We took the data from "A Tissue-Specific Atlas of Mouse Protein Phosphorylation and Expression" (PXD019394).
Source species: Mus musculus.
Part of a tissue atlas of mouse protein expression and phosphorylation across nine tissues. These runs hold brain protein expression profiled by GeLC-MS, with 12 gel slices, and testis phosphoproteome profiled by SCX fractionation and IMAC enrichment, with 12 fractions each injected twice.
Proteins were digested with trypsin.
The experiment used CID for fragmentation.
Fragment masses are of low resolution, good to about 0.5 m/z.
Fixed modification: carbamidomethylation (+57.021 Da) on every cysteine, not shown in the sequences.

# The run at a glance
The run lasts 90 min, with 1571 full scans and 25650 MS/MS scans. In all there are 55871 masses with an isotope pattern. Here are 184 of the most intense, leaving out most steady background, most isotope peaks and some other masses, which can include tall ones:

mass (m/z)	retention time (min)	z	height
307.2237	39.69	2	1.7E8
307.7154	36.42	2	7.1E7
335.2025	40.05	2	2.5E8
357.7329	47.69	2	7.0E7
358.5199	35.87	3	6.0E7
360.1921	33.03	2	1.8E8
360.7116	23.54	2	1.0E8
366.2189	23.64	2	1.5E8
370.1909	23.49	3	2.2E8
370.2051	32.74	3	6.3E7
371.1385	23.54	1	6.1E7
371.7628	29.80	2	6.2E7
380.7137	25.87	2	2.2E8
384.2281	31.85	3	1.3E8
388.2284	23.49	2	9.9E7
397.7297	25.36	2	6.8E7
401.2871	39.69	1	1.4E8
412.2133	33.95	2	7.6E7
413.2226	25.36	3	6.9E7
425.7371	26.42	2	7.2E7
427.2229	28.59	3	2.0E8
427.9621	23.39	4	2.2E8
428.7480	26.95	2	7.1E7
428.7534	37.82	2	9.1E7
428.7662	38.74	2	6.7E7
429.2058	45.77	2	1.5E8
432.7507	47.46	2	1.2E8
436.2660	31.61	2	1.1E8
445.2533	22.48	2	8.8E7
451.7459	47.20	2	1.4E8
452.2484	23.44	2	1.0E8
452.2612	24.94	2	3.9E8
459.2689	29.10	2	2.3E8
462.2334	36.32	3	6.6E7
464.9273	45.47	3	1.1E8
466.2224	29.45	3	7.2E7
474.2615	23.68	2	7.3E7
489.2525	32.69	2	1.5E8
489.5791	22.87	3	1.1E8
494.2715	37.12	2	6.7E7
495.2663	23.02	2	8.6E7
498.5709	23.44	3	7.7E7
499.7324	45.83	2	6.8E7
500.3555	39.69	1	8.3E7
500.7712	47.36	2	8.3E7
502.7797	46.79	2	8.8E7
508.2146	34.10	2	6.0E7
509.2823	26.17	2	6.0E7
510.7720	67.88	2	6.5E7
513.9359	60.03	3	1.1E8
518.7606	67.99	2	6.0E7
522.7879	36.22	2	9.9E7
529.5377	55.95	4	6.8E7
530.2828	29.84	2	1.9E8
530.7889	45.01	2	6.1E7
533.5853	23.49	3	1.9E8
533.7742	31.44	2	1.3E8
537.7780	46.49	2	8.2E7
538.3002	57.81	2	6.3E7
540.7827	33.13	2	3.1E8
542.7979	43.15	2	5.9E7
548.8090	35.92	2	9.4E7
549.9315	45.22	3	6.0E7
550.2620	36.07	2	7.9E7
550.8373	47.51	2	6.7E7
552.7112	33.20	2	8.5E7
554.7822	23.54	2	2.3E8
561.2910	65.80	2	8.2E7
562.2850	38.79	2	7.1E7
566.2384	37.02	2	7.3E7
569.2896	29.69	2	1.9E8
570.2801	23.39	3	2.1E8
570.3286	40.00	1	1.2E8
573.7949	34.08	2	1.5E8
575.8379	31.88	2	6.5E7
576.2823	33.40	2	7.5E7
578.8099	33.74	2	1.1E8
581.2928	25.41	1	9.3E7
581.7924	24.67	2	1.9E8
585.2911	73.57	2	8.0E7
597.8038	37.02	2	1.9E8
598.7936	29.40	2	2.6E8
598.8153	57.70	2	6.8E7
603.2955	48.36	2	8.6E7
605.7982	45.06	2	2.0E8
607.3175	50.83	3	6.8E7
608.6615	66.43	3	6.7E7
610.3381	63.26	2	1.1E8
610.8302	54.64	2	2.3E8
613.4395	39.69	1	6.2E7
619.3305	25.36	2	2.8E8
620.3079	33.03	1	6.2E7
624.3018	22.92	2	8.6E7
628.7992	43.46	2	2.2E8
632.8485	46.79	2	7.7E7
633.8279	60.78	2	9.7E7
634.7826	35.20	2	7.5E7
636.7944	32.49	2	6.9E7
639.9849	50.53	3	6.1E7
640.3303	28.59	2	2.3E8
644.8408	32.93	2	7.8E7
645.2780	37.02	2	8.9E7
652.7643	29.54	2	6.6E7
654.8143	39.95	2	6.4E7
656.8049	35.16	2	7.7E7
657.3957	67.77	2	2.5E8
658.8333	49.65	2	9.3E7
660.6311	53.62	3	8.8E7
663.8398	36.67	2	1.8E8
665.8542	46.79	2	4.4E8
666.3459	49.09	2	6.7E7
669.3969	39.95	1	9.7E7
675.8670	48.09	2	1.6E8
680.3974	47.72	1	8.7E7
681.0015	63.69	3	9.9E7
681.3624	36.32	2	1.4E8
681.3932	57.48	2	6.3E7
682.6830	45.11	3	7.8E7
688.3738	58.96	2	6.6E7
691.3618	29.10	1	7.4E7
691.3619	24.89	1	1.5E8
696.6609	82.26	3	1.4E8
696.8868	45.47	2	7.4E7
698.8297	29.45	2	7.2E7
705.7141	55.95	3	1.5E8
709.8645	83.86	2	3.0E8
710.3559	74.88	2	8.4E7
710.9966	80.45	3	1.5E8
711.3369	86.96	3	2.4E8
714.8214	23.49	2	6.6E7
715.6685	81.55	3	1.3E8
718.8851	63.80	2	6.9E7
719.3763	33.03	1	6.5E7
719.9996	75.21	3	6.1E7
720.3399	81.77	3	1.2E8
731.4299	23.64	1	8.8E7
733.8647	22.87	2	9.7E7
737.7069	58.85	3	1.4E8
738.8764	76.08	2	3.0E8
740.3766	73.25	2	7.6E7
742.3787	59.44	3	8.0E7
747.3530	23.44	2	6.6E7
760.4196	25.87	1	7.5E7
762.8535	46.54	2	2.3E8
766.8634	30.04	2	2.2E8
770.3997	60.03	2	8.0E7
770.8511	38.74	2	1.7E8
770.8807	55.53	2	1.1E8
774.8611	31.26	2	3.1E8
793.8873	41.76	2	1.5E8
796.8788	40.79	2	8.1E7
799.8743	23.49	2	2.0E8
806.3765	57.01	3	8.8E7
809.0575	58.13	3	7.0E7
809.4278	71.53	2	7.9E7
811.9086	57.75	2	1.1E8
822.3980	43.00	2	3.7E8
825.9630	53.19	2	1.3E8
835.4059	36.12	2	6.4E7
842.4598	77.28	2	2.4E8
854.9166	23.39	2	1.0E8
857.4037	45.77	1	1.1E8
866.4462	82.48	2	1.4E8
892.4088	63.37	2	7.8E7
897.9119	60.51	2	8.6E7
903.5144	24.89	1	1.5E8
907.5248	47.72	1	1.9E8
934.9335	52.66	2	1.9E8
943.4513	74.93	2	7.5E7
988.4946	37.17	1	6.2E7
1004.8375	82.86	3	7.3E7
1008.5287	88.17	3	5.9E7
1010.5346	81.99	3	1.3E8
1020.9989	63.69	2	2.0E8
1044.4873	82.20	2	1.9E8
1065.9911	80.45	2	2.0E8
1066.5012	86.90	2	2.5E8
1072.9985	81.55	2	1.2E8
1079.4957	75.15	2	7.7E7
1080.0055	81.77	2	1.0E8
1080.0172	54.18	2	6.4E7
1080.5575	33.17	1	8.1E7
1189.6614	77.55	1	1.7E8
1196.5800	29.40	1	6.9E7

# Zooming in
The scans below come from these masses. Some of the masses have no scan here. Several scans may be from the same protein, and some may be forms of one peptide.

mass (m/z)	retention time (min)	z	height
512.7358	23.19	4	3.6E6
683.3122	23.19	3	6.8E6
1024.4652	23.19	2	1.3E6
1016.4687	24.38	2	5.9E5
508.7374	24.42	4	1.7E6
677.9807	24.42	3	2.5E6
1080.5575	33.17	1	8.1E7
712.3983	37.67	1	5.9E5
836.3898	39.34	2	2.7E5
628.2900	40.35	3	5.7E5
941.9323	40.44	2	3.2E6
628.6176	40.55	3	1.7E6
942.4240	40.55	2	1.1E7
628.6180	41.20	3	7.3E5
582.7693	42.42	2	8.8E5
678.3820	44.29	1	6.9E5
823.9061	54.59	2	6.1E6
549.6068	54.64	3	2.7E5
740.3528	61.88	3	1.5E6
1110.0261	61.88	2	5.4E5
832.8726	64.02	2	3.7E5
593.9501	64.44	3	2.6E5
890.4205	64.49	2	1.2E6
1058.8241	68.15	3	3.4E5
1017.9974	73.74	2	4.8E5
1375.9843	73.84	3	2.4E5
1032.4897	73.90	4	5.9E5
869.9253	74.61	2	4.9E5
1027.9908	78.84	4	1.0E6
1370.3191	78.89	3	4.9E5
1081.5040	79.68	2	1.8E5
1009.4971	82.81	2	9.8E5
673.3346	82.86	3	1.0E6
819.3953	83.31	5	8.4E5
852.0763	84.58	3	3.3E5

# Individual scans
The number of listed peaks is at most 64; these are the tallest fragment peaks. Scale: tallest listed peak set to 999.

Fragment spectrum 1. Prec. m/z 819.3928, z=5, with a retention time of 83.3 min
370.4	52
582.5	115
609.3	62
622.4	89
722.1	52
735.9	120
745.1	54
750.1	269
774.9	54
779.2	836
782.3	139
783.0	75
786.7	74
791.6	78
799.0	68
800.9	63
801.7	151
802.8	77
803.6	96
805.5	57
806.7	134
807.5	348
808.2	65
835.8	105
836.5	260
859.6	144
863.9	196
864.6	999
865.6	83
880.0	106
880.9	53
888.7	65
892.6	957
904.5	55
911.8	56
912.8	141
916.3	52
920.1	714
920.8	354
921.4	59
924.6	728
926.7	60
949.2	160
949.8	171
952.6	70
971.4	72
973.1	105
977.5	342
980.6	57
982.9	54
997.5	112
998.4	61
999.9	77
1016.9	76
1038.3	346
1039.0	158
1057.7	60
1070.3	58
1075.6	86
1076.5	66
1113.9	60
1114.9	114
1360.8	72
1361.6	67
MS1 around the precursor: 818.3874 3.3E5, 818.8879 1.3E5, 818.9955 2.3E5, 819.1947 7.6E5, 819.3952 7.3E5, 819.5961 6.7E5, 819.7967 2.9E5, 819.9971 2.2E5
Best hit: AEEGLPANESFLN[Deamidated]GNLAGATLSPMHTKTYQASTQPGSSSK
Assignment confidence: speculative, 20%
Other possibilities: AEEGLPANESFLNGNLAGATLSPMHTKTYQASTQPGSSSK at M+1 (speculative, 5%)
From: Cyclin-dependent kinase-like 5 (Cdkl5, Q3UTQ8), if the peptide is right
Fragment assignments (first sequence): y10 949.2; y17 2+ 920.1; y27 2+ 1360.8; b8 782.3

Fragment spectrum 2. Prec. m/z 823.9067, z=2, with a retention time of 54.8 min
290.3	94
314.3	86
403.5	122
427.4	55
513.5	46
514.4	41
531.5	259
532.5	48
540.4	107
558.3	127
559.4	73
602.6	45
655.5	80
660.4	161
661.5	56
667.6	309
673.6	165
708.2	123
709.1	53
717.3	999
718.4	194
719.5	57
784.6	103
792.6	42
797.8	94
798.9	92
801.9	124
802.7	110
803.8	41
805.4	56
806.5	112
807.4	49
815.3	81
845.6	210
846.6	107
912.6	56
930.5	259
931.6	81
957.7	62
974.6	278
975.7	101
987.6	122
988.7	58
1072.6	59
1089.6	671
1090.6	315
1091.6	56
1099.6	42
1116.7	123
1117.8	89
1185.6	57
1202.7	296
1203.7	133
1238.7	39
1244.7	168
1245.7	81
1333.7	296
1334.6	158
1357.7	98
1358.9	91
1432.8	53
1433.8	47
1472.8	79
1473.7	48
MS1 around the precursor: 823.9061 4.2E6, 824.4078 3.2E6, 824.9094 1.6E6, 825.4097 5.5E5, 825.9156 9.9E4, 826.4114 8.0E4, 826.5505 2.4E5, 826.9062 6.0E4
Best hit: TLVMLDEQGEQLDR
Assignment confidence: firm, 99%
From: a variant or close relative of Synaptosomal-associated protein 25 (Snap25, P60879)
Fragment assignments: y2 290.3; y3 403.5; y4 531.5; y5 660.4; y7 845.6; y8 974.6; y9 1089.6; y10 1202.7; y11 1333.7; y11 2+ 667.6; y12 1432.8; b3 314.3; b6 673.6; b8 930.5; b9 987.6; b10 1116.7; b11 1244.7; b12 1357.7; b13 1472.8; y4-H2O 513.5; y9-NH3 1072.6; y10-NH3 1185.6; b4-H2O 427.4; b5-H2O 540.4; b6-H2O 655.5; b7-H2O 784.6; b8-H2O 912.6; b10-NH3 1099.6; y6 or y12 2+ 717.3; precursor-H2O 2+ 815.3; y4 isotope 532.5; y5 isotope 661.5; y7 isotope 846.6; b8 isotope 931.6; y8 isotope 975.7; b9 isotope 988.7; y9 isotope 1090.6; b10 isotope 1117.8; y10 isotope 1203.7; b11 isotope 1245.7; y11 isotope 1334.6; b12 isotope 1358.9; y12 isotope 1433.8; b13 isotope 1473.7

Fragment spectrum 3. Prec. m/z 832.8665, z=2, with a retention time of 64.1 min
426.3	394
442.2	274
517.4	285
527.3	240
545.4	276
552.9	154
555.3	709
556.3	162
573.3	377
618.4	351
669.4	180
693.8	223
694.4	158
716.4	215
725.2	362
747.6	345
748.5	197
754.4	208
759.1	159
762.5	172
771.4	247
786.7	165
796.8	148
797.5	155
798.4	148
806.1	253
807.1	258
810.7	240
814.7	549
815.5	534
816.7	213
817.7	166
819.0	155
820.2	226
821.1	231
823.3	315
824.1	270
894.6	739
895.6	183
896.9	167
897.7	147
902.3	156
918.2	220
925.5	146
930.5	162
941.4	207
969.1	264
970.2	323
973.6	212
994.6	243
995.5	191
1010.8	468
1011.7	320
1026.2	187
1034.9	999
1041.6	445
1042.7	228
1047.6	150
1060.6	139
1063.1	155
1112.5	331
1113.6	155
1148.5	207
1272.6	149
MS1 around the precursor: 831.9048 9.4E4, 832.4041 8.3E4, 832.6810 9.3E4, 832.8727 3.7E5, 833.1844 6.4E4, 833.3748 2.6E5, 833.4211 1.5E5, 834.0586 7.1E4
Best hit: DYNCAFFETSAALR
Assignment confidence: good, 90%
From: GTP-binding protein Rit2 (Rit2, P70425)
Fragment assignments: y5 517.4; y6 618.4; y7 747.6; y8 894.6; y9 1041.6; y10 1112.5; y11 1272.6; b6 771.4; b8 1047.6; b9 1148.5; b6-NH3 754.4; y7 isotope 748.5; y8 isotope 895.6; y9 isotope 1042.7; y10 isotope 1113.6

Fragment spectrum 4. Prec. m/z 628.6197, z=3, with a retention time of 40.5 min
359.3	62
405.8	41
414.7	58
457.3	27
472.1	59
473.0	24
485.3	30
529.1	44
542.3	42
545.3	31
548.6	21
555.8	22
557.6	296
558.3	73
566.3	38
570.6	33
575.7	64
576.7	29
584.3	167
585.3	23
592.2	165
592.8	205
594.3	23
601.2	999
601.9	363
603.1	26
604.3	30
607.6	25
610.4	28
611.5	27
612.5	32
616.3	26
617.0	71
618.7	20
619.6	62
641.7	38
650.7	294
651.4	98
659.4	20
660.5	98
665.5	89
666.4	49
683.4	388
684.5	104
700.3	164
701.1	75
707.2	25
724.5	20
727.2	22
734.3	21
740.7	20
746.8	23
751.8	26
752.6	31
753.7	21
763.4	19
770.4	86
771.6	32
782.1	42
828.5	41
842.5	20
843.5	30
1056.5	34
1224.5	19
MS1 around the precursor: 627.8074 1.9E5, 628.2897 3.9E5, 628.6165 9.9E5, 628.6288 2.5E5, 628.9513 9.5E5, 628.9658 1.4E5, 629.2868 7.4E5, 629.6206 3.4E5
Best hit: ASYYVVSGNDPAN[Deamidated]GEPSR
Assignment confidence: good, 90%
From: Microtubule-associated protein 1A (Map1a, Q9QYR6)
Fragment assignments: y3 359.3; y5 545.3; y6 660.5; y8 828.5; y11 2+ 557.6; y12 2+ 601.2; y13 2+ 650.7; y14 2+ 700.3; y15 2+ 782.1; b4 485.3; b5 584.3; b6 683.4; b7 770.4; b10 1056.5; b5-H2O 566.3; b6-H2O 665.5; a4 457.3; b5 isotope 585.3; b6-H2O isotope 666.4; b6 isotope 684.5; b7 isotope 771.6

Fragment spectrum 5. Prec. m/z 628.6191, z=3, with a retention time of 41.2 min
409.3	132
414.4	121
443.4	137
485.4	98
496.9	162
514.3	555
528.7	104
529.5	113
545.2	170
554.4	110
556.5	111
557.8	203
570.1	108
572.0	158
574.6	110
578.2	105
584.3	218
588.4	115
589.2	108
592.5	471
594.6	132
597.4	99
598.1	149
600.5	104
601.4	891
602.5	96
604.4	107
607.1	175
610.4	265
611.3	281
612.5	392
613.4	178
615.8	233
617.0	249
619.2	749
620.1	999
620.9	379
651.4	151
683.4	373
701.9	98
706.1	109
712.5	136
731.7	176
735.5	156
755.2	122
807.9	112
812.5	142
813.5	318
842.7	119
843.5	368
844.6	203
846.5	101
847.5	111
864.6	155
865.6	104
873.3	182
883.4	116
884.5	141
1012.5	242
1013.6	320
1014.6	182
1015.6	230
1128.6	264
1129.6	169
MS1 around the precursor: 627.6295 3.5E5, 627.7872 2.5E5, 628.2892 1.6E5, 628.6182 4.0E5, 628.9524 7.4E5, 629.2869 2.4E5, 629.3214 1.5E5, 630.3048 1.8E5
The same precursor as scan 4. The peaks in common include scan 4's b4, b5, b6, y5, y11 2+ and y12 2+.
Best hit: ASYYVVSGNDPAN[Deamidated]GEPSR
Assignment confidence: tentative, 60%
Other possibilities: ASYYVVSGN[Deamidated]DPANGEPSR (speculative, 5%)
Localization is not certain.
From: Microtubule-associated protein 1A (Map1a, Q9QYR6), if the peptide is right
Fragment assignments (first sequence): y5 545.2; y10 2+ 529.5; y11 2+ 557.8; y12 2+ 601.4; b4 485.4; b5 584.3; b6 683.4

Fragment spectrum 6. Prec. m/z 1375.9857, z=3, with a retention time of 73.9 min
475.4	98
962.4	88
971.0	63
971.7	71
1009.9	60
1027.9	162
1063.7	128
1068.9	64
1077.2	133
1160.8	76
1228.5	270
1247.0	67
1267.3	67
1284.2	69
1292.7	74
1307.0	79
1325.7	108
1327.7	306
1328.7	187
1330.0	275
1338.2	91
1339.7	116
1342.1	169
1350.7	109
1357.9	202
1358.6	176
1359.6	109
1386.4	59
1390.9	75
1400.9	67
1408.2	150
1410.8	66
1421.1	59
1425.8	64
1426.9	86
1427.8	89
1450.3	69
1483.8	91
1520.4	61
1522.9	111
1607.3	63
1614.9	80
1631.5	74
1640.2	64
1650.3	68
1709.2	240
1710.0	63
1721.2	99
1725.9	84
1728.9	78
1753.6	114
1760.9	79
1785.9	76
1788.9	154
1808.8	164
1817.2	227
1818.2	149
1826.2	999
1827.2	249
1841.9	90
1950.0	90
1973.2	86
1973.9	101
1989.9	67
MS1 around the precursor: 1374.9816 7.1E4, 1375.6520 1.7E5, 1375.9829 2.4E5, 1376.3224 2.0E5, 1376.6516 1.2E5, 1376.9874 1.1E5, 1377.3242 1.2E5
Best hit: EWYQQTHEQQQQLNVLVLASSSTVVM[Oxidation]QDESFPACK at M+1
Assignment confidence: fair, 70%
Other possibilities: EWYQQTHEQQQQLN[Deamidated]VLVLASSSTVVM[Oxidation]QDESFPACK (speculative, 5%)
Either deamidation, or the instrument picked a heavier isotope.
From: Microtubule-associated protein 1A (Map1a, Q9QYR6), if the peptide is right
Fragment assignments (first sequence): y4 475.4; y10 1228.5; y11 1327.7; y12 1426.9; y16 1788.9; y18 1973.2; b10 1358.6; b14 1841.9; b15 2+ 971.0; b17 2+ 1077.2; b26 2+ 1522.9; b29 2+ 1709.2; b31 2+ 1826.2; y9-H2O 1063.7; b24-H2O 2+ 1390.9; y14 or b12 1614.9; y11 isotope 1328.7; b10 isotope 1359.6; y12 isotope 1427.8

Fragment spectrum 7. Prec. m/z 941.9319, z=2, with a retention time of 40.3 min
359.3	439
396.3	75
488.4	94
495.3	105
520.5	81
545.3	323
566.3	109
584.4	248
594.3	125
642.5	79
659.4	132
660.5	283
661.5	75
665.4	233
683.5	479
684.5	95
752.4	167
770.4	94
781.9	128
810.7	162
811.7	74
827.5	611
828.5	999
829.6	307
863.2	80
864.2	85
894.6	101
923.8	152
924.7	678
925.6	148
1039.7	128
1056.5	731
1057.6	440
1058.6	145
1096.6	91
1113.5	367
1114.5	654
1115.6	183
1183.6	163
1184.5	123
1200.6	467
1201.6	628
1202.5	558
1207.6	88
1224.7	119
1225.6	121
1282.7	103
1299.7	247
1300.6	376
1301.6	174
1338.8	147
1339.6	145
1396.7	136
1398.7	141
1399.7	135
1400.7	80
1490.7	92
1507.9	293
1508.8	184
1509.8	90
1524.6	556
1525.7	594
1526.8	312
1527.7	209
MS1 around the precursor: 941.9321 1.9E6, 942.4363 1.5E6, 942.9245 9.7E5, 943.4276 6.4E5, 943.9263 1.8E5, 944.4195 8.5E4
Compared with scan 4, the neutral mass is about 0.99 Da lighter. Recurring here: scan 4's b5, b6, b7, y3 and y5.
Best hit: ASYYVVSGNDPANGEPSR
Assignment confidence: firm, 99%
From: Microtubule-associated protein 1A (Map1a, Q9QYR6)
Fragment assignments: y3 359.3; y4 488.4; y5 545.3; y6 659.4; y10 1056.5; y11 1113.5; y12 1200.6; y13 1299.7; y14 1398.7; y16 2+ 863.2; b5 584.4; b6 683.5; b7 770.4; b12 1224.7; b13 1338.8; b15 1524.6; y6-NH3 642.5; y11-NH3 1096.6; y12-NH3 1183.6; y13-NH3 1282.7; b5-H2O 566.3; b6-H2O 665.4; b7-H2O 752.4; b12-NH3 1207.6; y8 or b8 827.5; b6 isotope 684.5; y10 isotope 1057.6; y12-NH3 isotope 1184.5; b13 isotope 1339.6; y14 isotope 1399.7; b15 isotope 1525.7

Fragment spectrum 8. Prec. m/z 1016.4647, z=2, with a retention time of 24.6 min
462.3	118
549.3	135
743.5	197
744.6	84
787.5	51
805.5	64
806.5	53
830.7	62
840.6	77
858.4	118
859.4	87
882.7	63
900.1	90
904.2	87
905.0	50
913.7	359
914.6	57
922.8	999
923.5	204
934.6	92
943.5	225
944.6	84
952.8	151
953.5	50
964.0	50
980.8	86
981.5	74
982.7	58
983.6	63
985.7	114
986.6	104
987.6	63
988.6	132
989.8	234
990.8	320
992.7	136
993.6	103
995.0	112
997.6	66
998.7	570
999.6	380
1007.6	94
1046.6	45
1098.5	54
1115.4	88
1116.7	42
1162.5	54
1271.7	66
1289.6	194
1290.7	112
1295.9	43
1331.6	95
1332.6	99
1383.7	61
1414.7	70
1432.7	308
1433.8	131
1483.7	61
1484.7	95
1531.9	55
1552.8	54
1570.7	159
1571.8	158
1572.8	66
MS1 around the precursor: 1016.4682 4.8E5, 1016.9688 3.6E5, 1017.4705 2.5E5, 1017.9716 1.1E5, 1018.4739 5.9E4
Best hit: STPSQVTSEEKDGHSPMSK
Assignment confidence: firm, 99%
From: Microtubule-associated protein 1A (Map1a, Q9QYR6)
Fragment assignments: y4 462.3; y5 549.3; y7 743.5; y8 858.4; y10 1115.4; y12 1331.6; y13 1432.7; y14 1531.9; y15 2+ 830.7; y17 2+ 922.8; b10 1046.6; b12 1289.6; b14 1483.7; b15 1570.7; b17 2+ 900.1; b18 2+ 943.5; y8-H2O 840.6; y10-NH3 1098.5; y13-H2O 1414.7; y17-H2O 2+ 913.7; y18-H2O 2+ 964.0; b12-H2O 1271.7; b15-H2O 1552.8; precursor-H2O 2+ 1007.6; y7 isotope 744.6; b12 isotope 1290.7; y12 isotope 1332.6; y13 isotope 1433.8; b15 isotope 1571.8

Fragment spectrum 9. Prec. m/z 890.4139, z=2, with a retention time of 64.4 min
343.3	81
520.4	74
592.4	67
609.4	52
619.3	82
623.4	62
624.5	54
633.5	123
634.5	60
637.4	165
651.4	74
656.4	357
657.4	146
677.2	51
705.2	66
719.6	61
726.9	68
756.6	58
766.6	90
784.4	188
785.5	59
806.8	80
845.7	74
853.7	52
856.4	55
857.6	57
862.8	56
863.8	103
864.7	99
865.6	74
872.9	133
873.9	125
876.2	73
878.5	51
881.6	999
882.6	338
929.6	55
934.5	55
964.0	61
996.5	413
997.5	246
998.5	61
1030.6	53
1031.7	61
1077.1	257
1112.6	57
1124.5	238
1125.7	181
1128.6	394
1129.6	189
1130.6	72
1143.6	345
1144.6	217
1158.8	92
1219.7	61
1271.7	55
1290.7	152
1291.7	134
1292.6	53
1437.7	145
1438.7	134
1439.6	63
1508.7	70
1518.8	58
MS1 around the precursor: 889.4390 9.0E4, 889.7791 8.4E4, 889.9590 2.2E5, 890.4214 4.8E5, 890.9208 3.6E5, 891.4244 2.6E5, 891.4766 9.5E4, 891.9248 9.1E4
Best hit: VGGEFFFDPQPTDAPR
Assignment confidence: good, 90%
From: Oxidoreductase NAD-binding domain-containing protein 1 (Oxnad1, Q8VE38)
Fragment assignments: y6 656.4; y9 996.5; y10 1143.6; y11 1290.7; b6 637.4; b10 1124.5; b14 1508.7; b6-H2O 619.3; a6 609.4; y3 or b4 343.3; b7 or y7 784.4; y12 or b13 1437.7; y6 isotope 657.4; y9 isotope 997.5; b10 isotope 1125.7; y10 isotope 1144.6; y11 isotope 1291.7

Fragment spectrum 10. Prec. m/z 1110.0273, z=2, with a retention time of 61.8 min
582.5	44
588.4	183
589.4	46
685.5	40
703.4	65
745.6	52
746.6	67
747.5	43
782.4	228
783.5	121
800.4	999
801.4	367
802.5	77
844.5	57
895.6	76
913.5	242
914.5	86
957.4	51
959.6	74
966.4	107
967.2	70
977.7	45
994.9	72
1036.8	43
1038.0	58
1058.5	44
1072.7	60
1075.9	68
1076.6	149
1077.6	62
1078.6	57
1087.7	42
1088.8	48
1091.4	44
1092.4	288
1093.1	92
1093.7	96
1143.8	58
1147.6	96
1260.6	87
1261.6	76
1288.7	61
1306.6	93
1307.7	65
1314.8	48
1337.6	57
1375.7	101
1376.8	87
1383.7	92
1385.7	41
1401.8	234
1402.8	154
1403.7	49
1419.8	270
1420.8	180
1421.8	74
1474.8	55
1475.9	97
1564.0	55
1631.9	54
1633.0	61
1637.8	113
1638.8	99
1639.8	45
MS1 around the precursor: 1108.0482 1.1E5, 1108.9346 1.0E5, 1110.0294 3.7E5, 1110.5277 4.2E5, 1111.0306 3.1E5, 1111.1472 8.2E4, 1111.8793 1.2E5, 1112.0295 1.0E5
Best hit: GSSGPPVYVDLAYIPN[Deamidated]HCSGK
Assignment confidence: firm, 98%
From: Microtubule-associated protein 1A (Map1a, Q9QYR6)
Fragment assignments: y5 588.4; y6 703.4; y7 800.4; y8 913.5; y9 1076.6; y10 1147.6; y11 1260.6; y12 1375.7; y13 1474.8; y14 1637.8; y17 2+ 966.4; b7 582.5; b9 844.5; b10 959.6; b11 1072.7; b13 1306.6; b14 1419.8; b16 1631.9; y7-H2O 782.4; y9-H2O 1058.5; b13-H2O 1288.7; b14-H2O 1401.8; y5 isotope 589.4; y7-H2O isotope 783.5; y7 isotope 801.4; y8 isotope 914.5; y9 isotope 1077.6; y11 isotope 1261.6; b13 isotope 1307.7; y12 isotope 1376.8; b14-H2O isotope 1402.8; b14 isotope 1420.8; b16 isotope 1633.0; y14 isotope 1638.8

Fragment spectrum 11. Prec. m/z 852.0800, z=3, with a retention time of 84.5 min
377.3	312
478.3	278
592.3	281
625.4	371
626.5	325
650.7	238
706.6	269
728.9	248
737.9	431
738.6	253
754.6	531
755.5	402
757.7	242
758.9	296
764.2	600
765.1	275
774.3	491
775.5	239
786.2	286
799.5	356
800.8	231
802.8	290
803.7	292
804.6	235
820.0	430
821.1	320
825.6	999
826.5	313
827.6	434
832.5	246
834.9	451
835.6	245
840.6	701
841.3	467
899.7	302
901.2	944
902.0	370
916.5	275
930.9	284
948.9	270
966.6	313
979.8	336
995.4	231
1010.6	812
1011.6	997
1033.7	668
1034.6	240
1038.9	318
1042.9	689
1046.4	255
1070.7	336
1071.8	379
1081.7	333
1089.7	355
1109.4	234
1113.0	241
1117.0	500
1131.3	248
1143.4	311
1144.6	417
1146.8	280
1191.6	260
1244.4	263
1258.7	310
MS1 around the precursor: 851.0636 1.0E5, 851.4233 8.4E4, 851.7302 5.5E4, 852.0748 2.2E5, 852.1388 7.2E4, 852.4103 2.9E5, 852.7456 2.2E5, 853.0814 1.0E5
Best hit: IDNEPAYLDILDTAGQAEFTAMR
Assignment confidence: firm, 99%
From: GTP-binding protein Rit2 (Rit2, P70425)
Fragment assignments: y3 377.3; y4 478.3; y5 625.4; y6 754.6; y7 825.6; y9 1010.6; y10 1081.7; y11 2+ 592.3; y15 2+ 820.0; b8 916.5; b10 1144.6; b17 2+ 901.2; b19 2+ 1038.9; b20 2+ 1089.7; y7 isotope 826.5

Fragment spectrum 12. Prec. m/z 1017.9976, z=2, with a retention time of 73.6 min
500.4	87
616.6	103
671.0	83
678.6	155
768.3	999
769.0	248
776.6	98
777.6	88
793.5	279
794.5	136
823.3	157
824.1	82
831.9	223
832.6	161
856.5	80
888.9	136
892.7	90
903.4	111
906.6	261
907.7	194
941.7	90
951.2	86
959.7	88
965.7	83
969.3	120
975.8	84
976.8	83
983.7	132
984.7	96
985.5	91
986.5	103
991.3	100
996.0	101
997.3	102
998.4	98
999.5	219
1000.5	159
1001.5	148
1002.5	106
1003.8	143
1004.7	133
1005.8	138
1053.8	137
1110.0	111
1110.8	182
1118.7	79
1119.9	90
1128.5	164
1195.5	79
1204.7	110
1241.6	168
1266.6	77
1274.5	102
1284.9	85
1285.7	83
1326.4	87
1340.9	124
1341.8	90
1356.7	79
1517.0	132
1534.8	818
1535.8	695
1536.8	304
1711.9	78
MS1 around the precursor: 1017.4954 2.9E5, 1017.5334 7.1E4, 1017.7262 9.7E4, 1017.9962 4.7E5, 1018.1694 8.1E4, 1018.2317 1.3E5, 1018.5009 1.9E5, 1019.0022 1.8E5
Best hit: EEIQPGDM[Oxidation]VIIDQFIDR at M+1
Assignment confidence: firm, 98%
From: S-methyl-5'-thioadenosine phosphorylase (Mtap, Q9CQ65)
Fragment assignments: y5 678.6; y6 793.5; y7 906.6; y9 1118.7; y13 1534.8; y13 2+ 768.3; y14 2+ 831.9; b4 500.4; b10 1128.5; b11 1241.6; b12 1356.7; b9-H2O 997.3; y6 isotope 794.5; y7 isotope 907.7; y13 isotope 1535.8

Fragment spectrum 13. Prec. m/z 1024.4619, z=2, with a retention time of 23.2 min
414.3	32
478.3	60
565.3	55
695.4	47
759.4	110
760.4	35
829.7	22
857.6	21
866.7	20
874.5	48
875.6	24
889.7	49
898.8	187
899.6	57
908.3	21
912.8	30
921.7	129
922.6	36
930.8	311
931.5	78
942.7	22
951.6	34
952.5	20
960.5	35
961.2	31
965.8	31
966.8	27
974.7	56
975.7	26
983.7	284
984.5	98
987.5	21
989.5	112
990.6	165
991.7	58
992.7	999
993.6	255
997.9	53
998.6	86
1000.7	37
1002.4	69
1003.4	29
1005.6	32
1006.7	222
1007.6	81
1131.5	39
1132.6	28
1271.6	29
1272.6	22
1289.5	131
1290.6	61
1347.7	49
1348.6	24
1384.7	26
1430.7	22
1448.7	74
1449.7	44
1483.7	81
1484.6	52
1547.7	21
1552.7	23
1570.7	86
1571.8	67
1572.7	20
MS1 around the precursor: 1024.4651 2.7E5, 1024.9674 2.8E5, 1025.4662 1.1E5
Against scan 8, this peptide measures about 15.99 Da heavier. Recurring here: that scan's b12, b14 and b15. Moved by the same mass: that scan's y4 to 478.3, y5 to 565.3, y7 to 759.4, y8 to 874.5, y10 to 1131.5.
Best hit: STPSQVTSEEKDGHSPM[Oxidation]SK
Assignment confidence: firm, 99%
From: Microtubule-associated protein 1A (Map1a, Q9QYR6)
Fragment assignments: y4 478.3; y5 565.3; y7 759.4; y8 874.5; y9 1002.4; y10 1131.5; y12 1347.7; y13 1448.7; y14 1547.7; y17 2+ 930.8; b12 1289.5; b14 1483.7; b15 1570.7; y13-H2O 1430.7; y17-H2O 2+ 921.7; b12-H2O 1271.6; b15-H2O 1552.7; y8 isotope 875.6; y9 isotope 1003.4; y10 isotope 1132.6; b12 isotope 1290.6; y12 isotope 1348.6; y13 isotope 1449.7; b14 isotope 1484.6; b15 isotope 1571.8

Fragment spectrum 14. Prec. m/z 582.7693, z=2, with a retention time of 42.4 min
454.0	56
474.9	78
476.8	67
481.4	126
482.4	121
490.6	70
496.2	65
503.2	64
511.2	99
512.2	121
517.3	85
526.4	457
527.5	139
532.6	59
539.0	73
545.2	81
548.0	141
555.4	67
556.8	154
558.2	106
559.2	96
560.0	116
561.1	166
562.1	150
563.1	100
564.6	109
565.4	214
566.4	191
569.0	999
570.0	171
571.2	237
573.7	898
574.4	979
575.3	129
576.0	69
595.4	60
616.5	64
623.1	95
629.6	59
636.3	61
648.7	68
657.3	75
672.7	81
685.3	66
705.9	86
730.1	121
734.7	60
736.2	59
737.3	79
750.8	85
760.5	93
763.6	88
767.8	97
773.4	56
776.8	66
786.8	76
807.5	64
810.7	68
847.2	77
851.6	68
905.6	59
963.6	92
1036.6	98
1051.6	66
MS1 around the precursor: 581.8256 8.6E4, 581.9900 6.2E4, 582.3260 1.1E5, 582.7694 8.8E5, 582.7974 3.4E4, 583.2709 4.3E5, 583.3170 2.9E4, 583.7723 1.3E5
Best hit: not identified

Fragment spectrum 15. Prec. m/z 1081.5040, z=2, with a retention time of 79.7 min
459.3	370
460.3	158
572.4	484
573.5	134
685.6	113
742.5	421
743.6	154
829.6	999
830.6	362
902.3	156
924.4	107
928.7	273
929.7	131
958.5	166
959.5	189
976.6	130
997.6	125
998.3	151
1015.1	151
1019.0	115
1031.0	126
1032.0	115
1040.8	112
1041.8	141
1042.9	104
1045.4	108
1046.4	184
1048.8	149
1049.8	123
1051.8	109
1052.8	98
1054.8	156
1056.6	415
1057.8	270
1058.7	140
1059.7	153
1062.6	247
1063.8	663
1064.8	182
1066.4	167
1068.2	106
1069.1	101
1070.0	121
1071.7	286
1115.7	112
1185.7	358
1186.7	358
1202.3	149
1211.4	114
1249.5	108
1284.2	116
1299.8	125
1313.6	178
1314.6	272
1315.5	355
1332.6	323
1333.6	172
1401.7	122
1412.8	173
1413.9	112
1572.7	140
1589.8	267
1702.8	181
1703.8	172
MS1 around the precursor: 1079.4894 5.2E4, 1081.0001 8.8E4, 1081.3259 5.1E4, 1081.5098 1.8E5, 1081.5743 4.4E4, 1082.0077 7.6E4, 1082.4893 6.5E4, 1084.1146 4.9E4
Best hit: EN[Deamidated]EMDENLEQVSGIIGNLR at M+1
Assignment confidence: tentative, 45%
Other possibilities: ENEMDENLEQ[Deamidated]VSGIIGNLR at M+1 (speculative, 35%)
From: Synaptosomal-associated protein 25 (Snap25, P60879)
Fragment assignments (first sequence): y4 459.3; y5 572.4; y6 685.6; y7 742.5; y8 829.6; y9 928.7; y10 1056.6; y11 1185.7; y13 1412.8; b11 1332.6; b14 1589.8; b15 1702.8; b11-H2O 1314.6; b12-H2O 1401.7; b14-NH3 1572.7; y4 isotope 460.3; y5 isotope 573.5; y7 isotope 743.6; y8 isotope 830.6; y9 isotope 929.7; y10 isotope 1057.8; b11 isotope 1333.6; y13 isotope 1413.9; b15 isotope 1703.8

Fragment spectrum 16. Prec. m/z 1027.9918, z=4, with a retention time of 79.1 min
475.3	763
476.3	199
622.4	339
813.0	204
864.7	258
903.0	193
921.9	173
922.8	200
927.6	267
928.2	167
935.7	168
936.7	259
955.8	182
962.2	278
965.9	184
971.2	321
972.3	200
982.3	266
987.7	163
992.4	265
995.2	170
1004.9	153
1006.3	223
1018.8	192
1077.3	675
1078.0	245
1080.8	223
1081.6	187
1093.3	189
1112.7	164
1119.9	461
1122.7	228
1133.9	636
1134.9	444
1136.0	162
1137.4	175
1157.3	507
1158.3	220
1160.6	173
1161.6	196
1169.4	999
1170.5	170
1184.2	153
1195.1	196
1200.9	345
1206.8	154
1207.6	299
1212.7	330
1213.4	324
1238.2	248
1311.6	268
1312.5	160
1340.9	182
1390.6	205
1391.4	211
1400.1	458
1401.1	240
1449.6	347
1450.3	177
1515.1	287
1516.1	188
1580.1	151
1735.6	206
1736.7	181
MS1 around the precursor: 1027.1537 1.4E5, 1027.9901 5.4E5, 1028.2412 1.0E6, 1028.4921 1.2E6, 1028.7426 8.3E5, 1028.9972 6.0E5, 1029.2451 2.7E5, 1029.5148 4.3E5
Best hit: EWYQQTHEQQQQLNVLVLASSSTVVMQDESFPACK
Assignment confidence: good, 90%
From: Microtubule-associated protein 1A (Map1a, Q9QYR6)
Fragment assignments: y4 475.3; y5 622.4; y11 1311.6; y17 2+ 922.8; b13 2+ 864.7; b15 2+ 971.2; b17 2+ 1077.3; b18 2+ 1133.9; b19 2+ 1169.4; b24 2+ 1400.1; b25 2+ 1449.6; b26 2+ 1515.1; b30-H2O 2+ 1735.6; y10 or b20 2+ 1212.7; y4 isotope 476.3

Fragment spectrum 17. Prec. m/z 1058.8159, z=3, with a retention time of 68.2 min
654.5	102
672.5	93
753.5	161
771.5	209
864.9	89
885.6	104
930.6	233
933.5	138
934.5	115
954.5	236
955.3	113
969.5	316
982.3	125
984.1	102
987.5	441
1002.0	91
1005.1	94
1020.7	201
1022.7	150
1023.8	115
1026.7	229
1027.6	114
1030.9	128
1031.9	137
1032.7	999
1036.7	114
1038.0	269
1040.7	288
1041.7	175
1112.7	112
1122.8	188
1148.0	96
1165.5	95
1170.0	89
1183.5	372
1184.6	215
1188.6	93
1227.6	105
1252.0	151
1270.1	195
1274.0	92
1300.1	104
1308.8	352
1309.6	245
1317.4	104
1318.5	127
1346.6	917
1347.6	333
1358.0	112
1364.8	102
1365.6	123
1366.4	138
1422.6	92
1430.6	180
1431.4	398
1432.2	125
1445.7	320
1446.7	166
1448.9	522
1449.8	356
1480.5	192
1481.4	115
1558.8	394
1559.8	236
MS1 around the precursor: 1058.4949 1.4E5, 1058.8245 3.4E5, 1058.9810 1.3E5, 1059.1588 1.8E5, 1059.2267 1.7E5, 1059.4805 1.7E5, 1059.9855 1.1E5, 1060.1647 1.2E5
Best hit: TLVMLDEQGEQ[Deamidated]LDRVEEGMN[Deamidated]HINQDMK
Assignment confidence: speculative, 25%
Other possibilities: TLVMLDEQGEQ[Deamidated]LDRVEEGMNHIN[Deamidated]QDMK (speculative, 20%); TLVMLDEQGEQ[Deamidated]LDRVEEGMNHINQ[Deamidated]DMK (speculative, 10%); TLVMLDEQGEQLDR[Deamidated]VEEGMN[Deamidated]HINQDMK (speculative, 10%)
Localization is not certain.
From: a variant or close relative of Synaptosomal-associated protein 25 (Snap25, P60879), if the peptide is right
Fragment assignments (first sequence): y10 1188.6; y11 1317.4; y21 2+ 1252.0; y22 2+ 1308.8; y23 2+ 1365.6; y24 2+ 1431.4; b8 930.6; b9 987.5; b15 2+ 864.9; b18 2+ 1022.7; b25 2+ 1448.9; b9-H2O 969.5; b11-H2O 1227.6; y7 or b23 3+ 885.6

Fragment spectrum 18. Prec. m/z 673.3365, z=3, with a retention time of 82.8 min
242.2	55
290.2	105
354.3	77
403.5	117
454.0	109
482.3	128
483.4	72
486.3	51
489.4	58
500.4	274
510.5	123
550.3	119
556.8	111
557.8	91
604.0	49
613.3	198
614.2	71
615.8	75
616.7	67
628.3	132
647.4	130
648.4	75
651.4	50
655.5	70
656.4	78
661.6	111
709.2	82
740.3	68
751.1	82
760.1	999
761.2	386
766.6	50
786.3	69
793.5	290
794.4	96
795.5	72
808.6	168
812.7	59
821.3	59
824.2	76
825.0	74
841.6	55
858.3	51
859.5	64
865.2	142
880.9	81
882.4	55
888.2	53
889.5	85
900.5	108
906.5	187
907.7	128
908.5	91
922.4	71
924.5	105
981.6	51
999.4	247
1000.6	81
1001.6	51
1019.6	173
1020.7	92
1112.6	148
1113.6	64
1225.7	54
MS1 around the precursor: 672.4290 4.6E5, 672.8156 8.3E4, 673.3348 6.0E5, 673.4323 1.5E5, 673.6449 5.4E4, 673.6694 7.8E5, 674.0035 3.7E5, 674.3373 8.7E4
Best hit: EEIQPGDMVIIDQFIDR
Assignment confidence: firm, 99%
From: S-methyl-5'-thioadenosine phosphorylase (Mtap, Q9CQ65)
Fragment assignments: y2 290.2; y4 550.3; y6 793.5; y7 906.5; y7 2+ 454.0; y8 1019.6; y8 2+ 510.5; y13 2+ 760.1; y14 2+ 824.2; y15 2+ 880.9; b8 900.5; b9 999.4; b10 1112.6; b10 2+ 556.8; b11 1225.7; b11 2+ 613.3; b14 2+ 808.6; b15 2+ 865.2; b16 2+ 922.4; y7-NH3 889.5; y13-H2O 2+ 751.1; b3-H2O 354.3; b4-H2O 482.3; b8-H2O 882.4; b4 or b9 2+ 500.4; y6 isotope 794.4; y7 isotope 907.7; b9 isotope 1000.6; y8 isotope 1020.7; b10 isotope 1113.6

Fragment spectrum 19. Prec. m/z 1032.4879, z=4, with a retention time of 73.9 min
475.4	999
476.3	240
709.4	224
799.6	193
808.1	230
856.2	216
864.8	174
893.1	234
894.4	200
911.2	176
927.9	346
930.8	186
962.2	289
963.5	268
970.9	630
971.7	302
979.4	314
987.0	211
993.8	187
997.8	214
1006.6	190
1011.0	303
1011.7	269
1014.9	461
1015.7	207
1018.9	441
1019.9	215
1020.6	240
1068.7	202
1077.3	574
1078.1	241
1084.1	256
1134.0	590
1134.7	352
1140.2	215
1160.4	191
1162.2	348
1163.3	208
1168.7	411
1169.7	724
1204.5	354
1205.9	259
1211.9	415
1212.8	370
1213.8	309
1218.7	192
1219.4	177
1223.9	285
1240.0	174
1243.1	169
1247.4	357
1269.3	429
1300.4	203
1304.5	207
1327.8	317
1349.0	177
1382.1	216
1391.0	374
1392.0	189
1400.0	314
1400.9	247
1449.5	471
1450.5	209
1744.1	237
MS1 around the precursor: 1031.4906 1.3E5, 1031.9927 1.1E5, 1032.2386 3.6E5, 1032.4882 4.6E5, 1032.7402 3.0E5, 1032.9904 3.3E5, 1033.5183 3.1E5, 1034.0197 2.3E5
Best hit: EWYQQTHEQQQQLN[Deamidated]VLVLASSSTVVM[Oxidation]QDESFPACK at M+1
Assignment confidence: tentative, 55%
Other possibilities: EWYQQTHEQQQ[Deamidated]QLNVLVLASSSTVVM[Oxidation]QDESFPACK at M+1 (speculative, 25%)
From: Microtubule-associated protein 1A (Map1a, Q9QYR6), if the peptide is right
Fragment assignments (first sequence): y4 475.4; y6 709.4; y11 1327.8; y17 2+ 930.8; y18 2+ 987.0; b13 2+ 864.8; b17 2+ 1077.3; b18 2+ 1134.0; b19 2+ 1169.7; b22 2+ 1300.4; b24 2+ 1400.0; b25 2+ 1449.5; b17-H2O 2+ 1068.7; b12 2+ or y14 2+ 808.1; y4 isotope 476.3

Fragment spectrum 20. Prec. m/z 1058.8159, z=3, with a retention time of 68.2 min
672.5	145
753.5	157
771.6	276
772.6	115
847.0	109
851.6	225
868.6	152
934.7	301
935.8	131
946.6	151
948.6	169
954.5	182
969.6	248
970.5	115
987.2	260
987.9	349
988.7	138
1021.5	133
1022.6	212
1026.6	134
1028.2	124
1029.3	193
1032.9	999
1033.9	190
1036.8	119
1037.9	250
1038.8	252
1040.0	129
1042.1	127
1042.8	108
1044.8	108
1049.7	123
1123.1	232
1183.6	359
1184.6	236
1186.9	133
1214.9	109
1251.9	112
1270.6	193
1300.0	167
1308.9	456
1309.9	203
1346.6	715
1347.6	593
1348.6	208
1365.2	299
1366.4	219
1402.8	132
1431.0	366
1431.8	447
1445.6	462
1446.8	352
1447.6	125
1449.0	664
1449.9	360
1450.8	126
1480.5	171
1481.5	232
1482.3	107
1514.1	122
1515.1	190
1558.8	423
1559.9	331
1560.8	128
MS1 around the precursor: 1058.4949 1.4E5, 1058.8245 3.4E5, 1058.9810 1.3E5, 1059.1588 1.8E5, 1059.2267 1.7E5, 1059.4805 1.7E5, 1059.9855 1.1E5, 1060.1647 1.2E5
Best hit: TLVMLDEQGEQ[Deamidated]LDRVEEGMN[Deamidated]HINQDMK
Assignment confidence: speculative, 15%
Other possibilities: TLVMLDEQGEQ[Deamidated]LDR[Deamidated]VEEGMNHINQDMK (speculative, 15%); TLVMLDEQGEQLDRVEEGMN[Deamidated]HIN[Deamidated]QDMK (speculative, 15%); TLVMLDEQ[Deamidated]GEQLDRVEEGMN[Deamidated]HINQDMK (speculative, 5%)
Localization is not certain.
From: a variant or close relative of Synaptosomal-associated protein 25 (Snap25, P60879), if the peptide is right
Fragment assignments (first sequence): y14 2+ 851.6; y19 2+ 1123.1; y21 2+ 1251.9; y22 2+ 1308.9; y24 2+ 1431.0; y25 3+ 987.9; b18 2+ 1022.6; b22 2+ 1270.6; b26 2+ 1515.1; y7-NH3 868.6; b9-H2O 969.6; b9-H2O isotope 970.5

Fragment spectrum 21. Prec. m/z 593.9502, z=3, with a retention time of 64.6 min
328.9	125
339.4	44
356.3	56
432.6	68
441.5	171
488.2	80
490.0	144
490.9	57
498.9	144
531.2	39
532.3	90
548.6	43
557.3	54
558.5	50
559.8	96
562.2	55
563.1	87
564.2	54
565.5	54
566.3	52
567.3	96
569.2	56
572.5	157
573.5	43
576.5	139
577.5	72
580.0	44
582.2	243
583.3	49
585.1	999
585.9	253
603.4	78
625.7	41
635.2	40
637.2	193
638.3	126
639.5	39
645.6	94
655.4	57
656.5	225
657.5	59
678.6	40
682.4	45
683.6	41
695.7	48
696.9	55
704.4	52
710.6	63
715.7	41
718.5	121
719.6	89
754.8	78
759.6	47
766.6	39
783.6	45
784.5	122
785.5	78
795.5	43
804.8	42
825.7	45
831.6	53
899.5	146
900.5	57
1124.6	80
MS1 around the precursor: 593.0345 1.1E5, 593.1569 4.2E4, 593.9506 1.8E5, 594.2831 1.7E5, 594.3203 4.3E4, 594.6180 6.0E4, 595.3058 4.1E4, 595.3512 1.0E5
Best hit: VGGEFFFDPQPTDAPR
Assignment confidence: good, 90%
From: Oxidoreductase NAD-binding domain-containing protein 1 (Oxnad1, Q8VE38)
Fragment assignments: y6 656.5; y6 2+ 328.9; y10 2+ 572.5; b8 899.5; b10 1124.6; b10 2+ 563.1; y8 2+ or b8-H2O 2+ 441.5; y9-H2O 2+ or b9-H2O 2+ 490.0; y9 2+ or b9 2+ 498.9; y7 or b7 784.5; y6 isotope 657.5; b8 isotope 900.5

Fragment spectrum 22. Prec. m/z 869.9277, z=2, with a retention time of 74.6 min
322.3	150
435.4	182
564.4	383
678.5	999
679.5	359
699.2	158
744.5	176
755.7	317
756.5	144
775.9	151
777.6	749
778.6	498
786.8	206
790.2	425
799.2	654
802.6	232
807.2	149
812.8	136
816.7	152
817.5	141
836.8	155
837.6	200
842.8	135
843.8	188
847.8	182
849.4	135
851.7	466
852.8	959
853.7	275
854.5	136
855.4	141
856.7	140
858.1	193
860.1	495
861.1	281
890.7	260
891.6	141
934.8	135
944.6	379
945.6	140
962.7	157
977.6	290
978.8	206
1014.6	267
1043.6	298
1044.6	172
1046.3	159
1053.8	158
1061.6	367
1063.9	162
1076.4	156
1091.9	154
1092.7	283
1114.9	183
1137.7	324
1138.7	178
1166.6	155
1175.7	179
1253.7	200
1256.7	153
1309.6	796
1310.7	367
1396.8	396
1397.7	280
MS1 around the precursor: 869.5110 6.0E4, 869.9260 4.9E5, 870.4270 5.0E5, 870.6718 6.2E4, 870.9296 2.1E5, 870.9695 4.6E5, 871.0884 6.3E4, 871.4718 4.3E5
Best hit: AASLSGDCSLVNELFR
Assignment confidence: firm, 99%
From: Mitochondrial inner membrane protease ATP23 homolog (Atp23, Q9CWQ3)
Fragment assignments: y2 322.3; y3 435.4; y4 564.4; y5 678.5; y6 777.6; y7 890.7; y8 977.6; y9 1137.7; y11 1309.6; y12 1396.8; y12 2+ 699.2; y13 2+ 755.7; y14 2+ 799.2; b9 849.4; b10 962.7; b11 1061.6; b12 1175.7; b10-H2O 944.6; b11-H2O 1043.6; y5 isotope 679.5; y7 isotope 891.6; b10-H2O isotope 945.6; y8 isotope 978.8; b11-H2O isotope 1044.6; y9 isotope 1138.7; y11 isotope 1310.7; y12 isotope 1397.7

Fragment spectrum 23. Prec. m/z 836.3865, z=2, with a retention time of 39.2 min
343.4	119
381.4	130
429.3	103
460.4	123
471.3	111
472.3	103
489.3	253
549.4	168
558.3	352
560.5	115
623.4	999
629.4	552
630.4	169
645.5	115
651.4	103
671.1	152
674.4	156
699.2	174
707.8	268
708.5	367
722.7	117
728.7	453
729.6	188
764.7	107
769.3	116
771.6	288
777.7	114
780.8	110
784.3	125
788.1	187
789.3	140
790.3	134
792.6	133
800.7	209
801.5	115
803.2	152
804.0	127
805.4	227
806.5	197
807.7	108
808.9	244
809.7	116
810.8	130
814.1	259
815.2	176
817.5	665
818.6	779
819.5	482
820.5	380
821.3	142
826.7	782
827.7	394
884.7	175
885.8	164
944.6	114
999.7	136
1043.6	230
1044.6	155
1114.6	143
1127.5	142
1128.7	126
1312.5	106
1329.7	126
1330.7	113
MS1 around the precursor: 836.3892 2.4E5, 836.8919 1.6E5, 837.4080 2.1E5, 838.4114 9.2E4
Best hit: AWGN[Deamidated]N[Deamidated]QDGVVASQPAR
Assignment confidence: tentative, 55%
Other possibilities: AWGNN[Deamidated]Q[Deamidated]DGVVASQPAR (speculative, 30%); AWGN[Deamidated]NQ[Deamidated]DGVVASQPAR (speculative, 10%)
Localization is not certain.
From: Synaptosomal-associated protein 25 (Snap25, P60879)
Fragment assignments (first sequence): y3 343.4; y4 471.3; y5 558.3; y6 629.4; y7 728.7; y9 884.7; y10 999.7; y11 1127.5; b9 944.6; b10 1043.6; b11 1114.6; b13 1329.7; y6 isotope 630.4; y7 isotope 729.6; b10 isotope 1044.6; y11 isotope 1128.7; b13 isotope 1330.7

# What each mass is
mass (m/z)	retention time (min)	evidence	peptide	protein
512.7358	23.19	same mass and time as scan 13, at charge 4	STPSQVTSEEKDGHSPM[Oxidation]SK	Map1a
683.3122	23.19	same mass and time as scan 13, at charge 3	STPSQVTSEEKDGHSPM[Oxidation]SK	Map1a
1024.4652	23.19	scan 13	STPSQVTSEEKDGHSPM[Oxidation]SK	Map1a
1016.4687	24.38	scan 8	STPSQVTSEEKDGHSPMSK	Map1a
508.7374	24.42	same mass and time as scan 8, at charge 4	STPSQVTSEEKDGHSPMSK	Map1a
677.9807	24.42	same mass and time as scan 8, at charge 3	STPSQVTSEEKDGHSPMSK	Map1a
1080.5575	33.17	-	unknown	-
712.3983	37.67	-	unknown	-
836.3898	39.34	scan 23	AWGN[Deamidated]N[Deamidated]QDGVVASQPAR (site uncertain)	Snap25
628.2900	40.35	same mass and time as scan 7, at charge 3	ASYYVVSGNDPANGEPSR	Map1a
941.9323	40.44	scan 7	ASYYVVSGNDPANGEPSR	Map1a
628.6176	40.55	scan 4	ASYYVVSGNDPAN[Deamidated]GEPSR	Map1a
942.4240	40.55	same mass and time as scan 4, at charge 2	ASYYVVSGNDPAN[Deamidated]GEPSR	Map1a
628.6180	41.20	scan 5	ASYYVVSGNDPAN[Deamidated]GEPSR (uncertain)	Map1a, if the peptide is right
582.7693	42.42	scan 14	unknown	-
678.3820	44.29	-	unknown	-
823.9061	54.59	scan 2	TLVMLDEQGEQLDR	a variant or close relative of Snap25
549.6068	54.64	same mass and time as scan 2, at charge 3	TLVMLDEQGEQLDR	a variant or close relative of Snap25
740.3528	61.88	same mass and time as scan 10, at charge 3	GSSGPPVYVDLAYIPN[Deamidated]HCSGK	Map1a
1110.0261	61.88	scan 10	GSSGPPVYVDLAYIPN[Deamidated]HCSGK	Map1a
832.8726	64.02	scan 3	DYNCAFFETSAALR	Rit2
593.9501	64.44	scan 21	VGGEFFFDPQPTDAPR	Oxnad1
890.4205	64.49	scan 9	VGGEFFFDPQPTDAPR	Oxnad1
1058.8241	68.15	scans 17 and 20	TLVMLDEQGEQ[Deamidated]LDRVEEGMN[Deamidated]HINQDMK (only a guess)	a variant or close relative of Snap25, if the peptide is right
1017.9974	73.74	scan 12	EEIQPGDM[Oxidation]VIIDQFIDR at M+1	Mtap
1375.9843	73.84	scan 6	EWYQQTHEQQQQLNVLVLASSSTVVM[Oxidation]QDESFPACK at M+1 (uncertain)	Map1a, if the peptide is right
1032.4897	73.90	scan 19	EWYQQTHEQQQQLN[Deamidated]VLVLASSSTVVM[Oxidation]QDESFPACK at M+1 (uncertain)	Map1a, if the peptide is right
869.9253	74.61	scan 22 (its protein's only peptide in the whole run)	AASLSGDCSLVNELFR	Atp23 (rests on one peptide)
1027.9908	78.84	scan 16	EWYQQTHEQQQQLNVLVLASSSTVVMQDESFPACK	Map1a
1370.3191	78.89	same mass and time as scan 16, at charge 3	EWYQQTHEQQQQLNVLVLASSSTVVMQDESFPACK	Map1a
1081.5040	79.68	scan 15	EN[Deamidated]EMDENLEQVSGIIGNLR at M+1 (uncertain)	Snap25
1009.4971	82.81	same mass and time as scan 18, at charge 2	EEIQPGDMVIIDQFIDR	Mtap
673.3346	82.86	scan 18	EEIQPGDMVIIDQFIDR	Mtap
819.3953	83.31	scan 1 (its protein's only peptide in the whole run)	AEEGLPANESFLN[Deamidated]GNLAGATLSPMHTKTYQASTQPGSSSK (only a guess)	Cdkl5, if the peptide is right (rests on one peptide)
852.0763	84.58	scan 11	IDNEPAYLDILDTAGQAEFTAMR	Rit2

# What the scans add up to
- Scans 2, 15 and 23: 3 peptides of Synaptosomal-associated protein 25 (Snap25, P60879) or of its close relatives. Scans 17 and 20 may belong here too.
- Scans 3 and 11: 2 peptides of GTP-binding protein Rit2 (Rit2, P70425). These scans cover residues 63-85 and 154-167 of its 217 residues.
- Scans 4, 7, 8, 10, 13 and 16: 4 peptides of Microtubule-associated protein 1A (Map1a, Q9QYR6). These scans cover residues 2623-2641, 2658-2678, 2690-2707 and 2739-2773 of its 2776 residues. Scans 5, 6 and 19 may belong here too.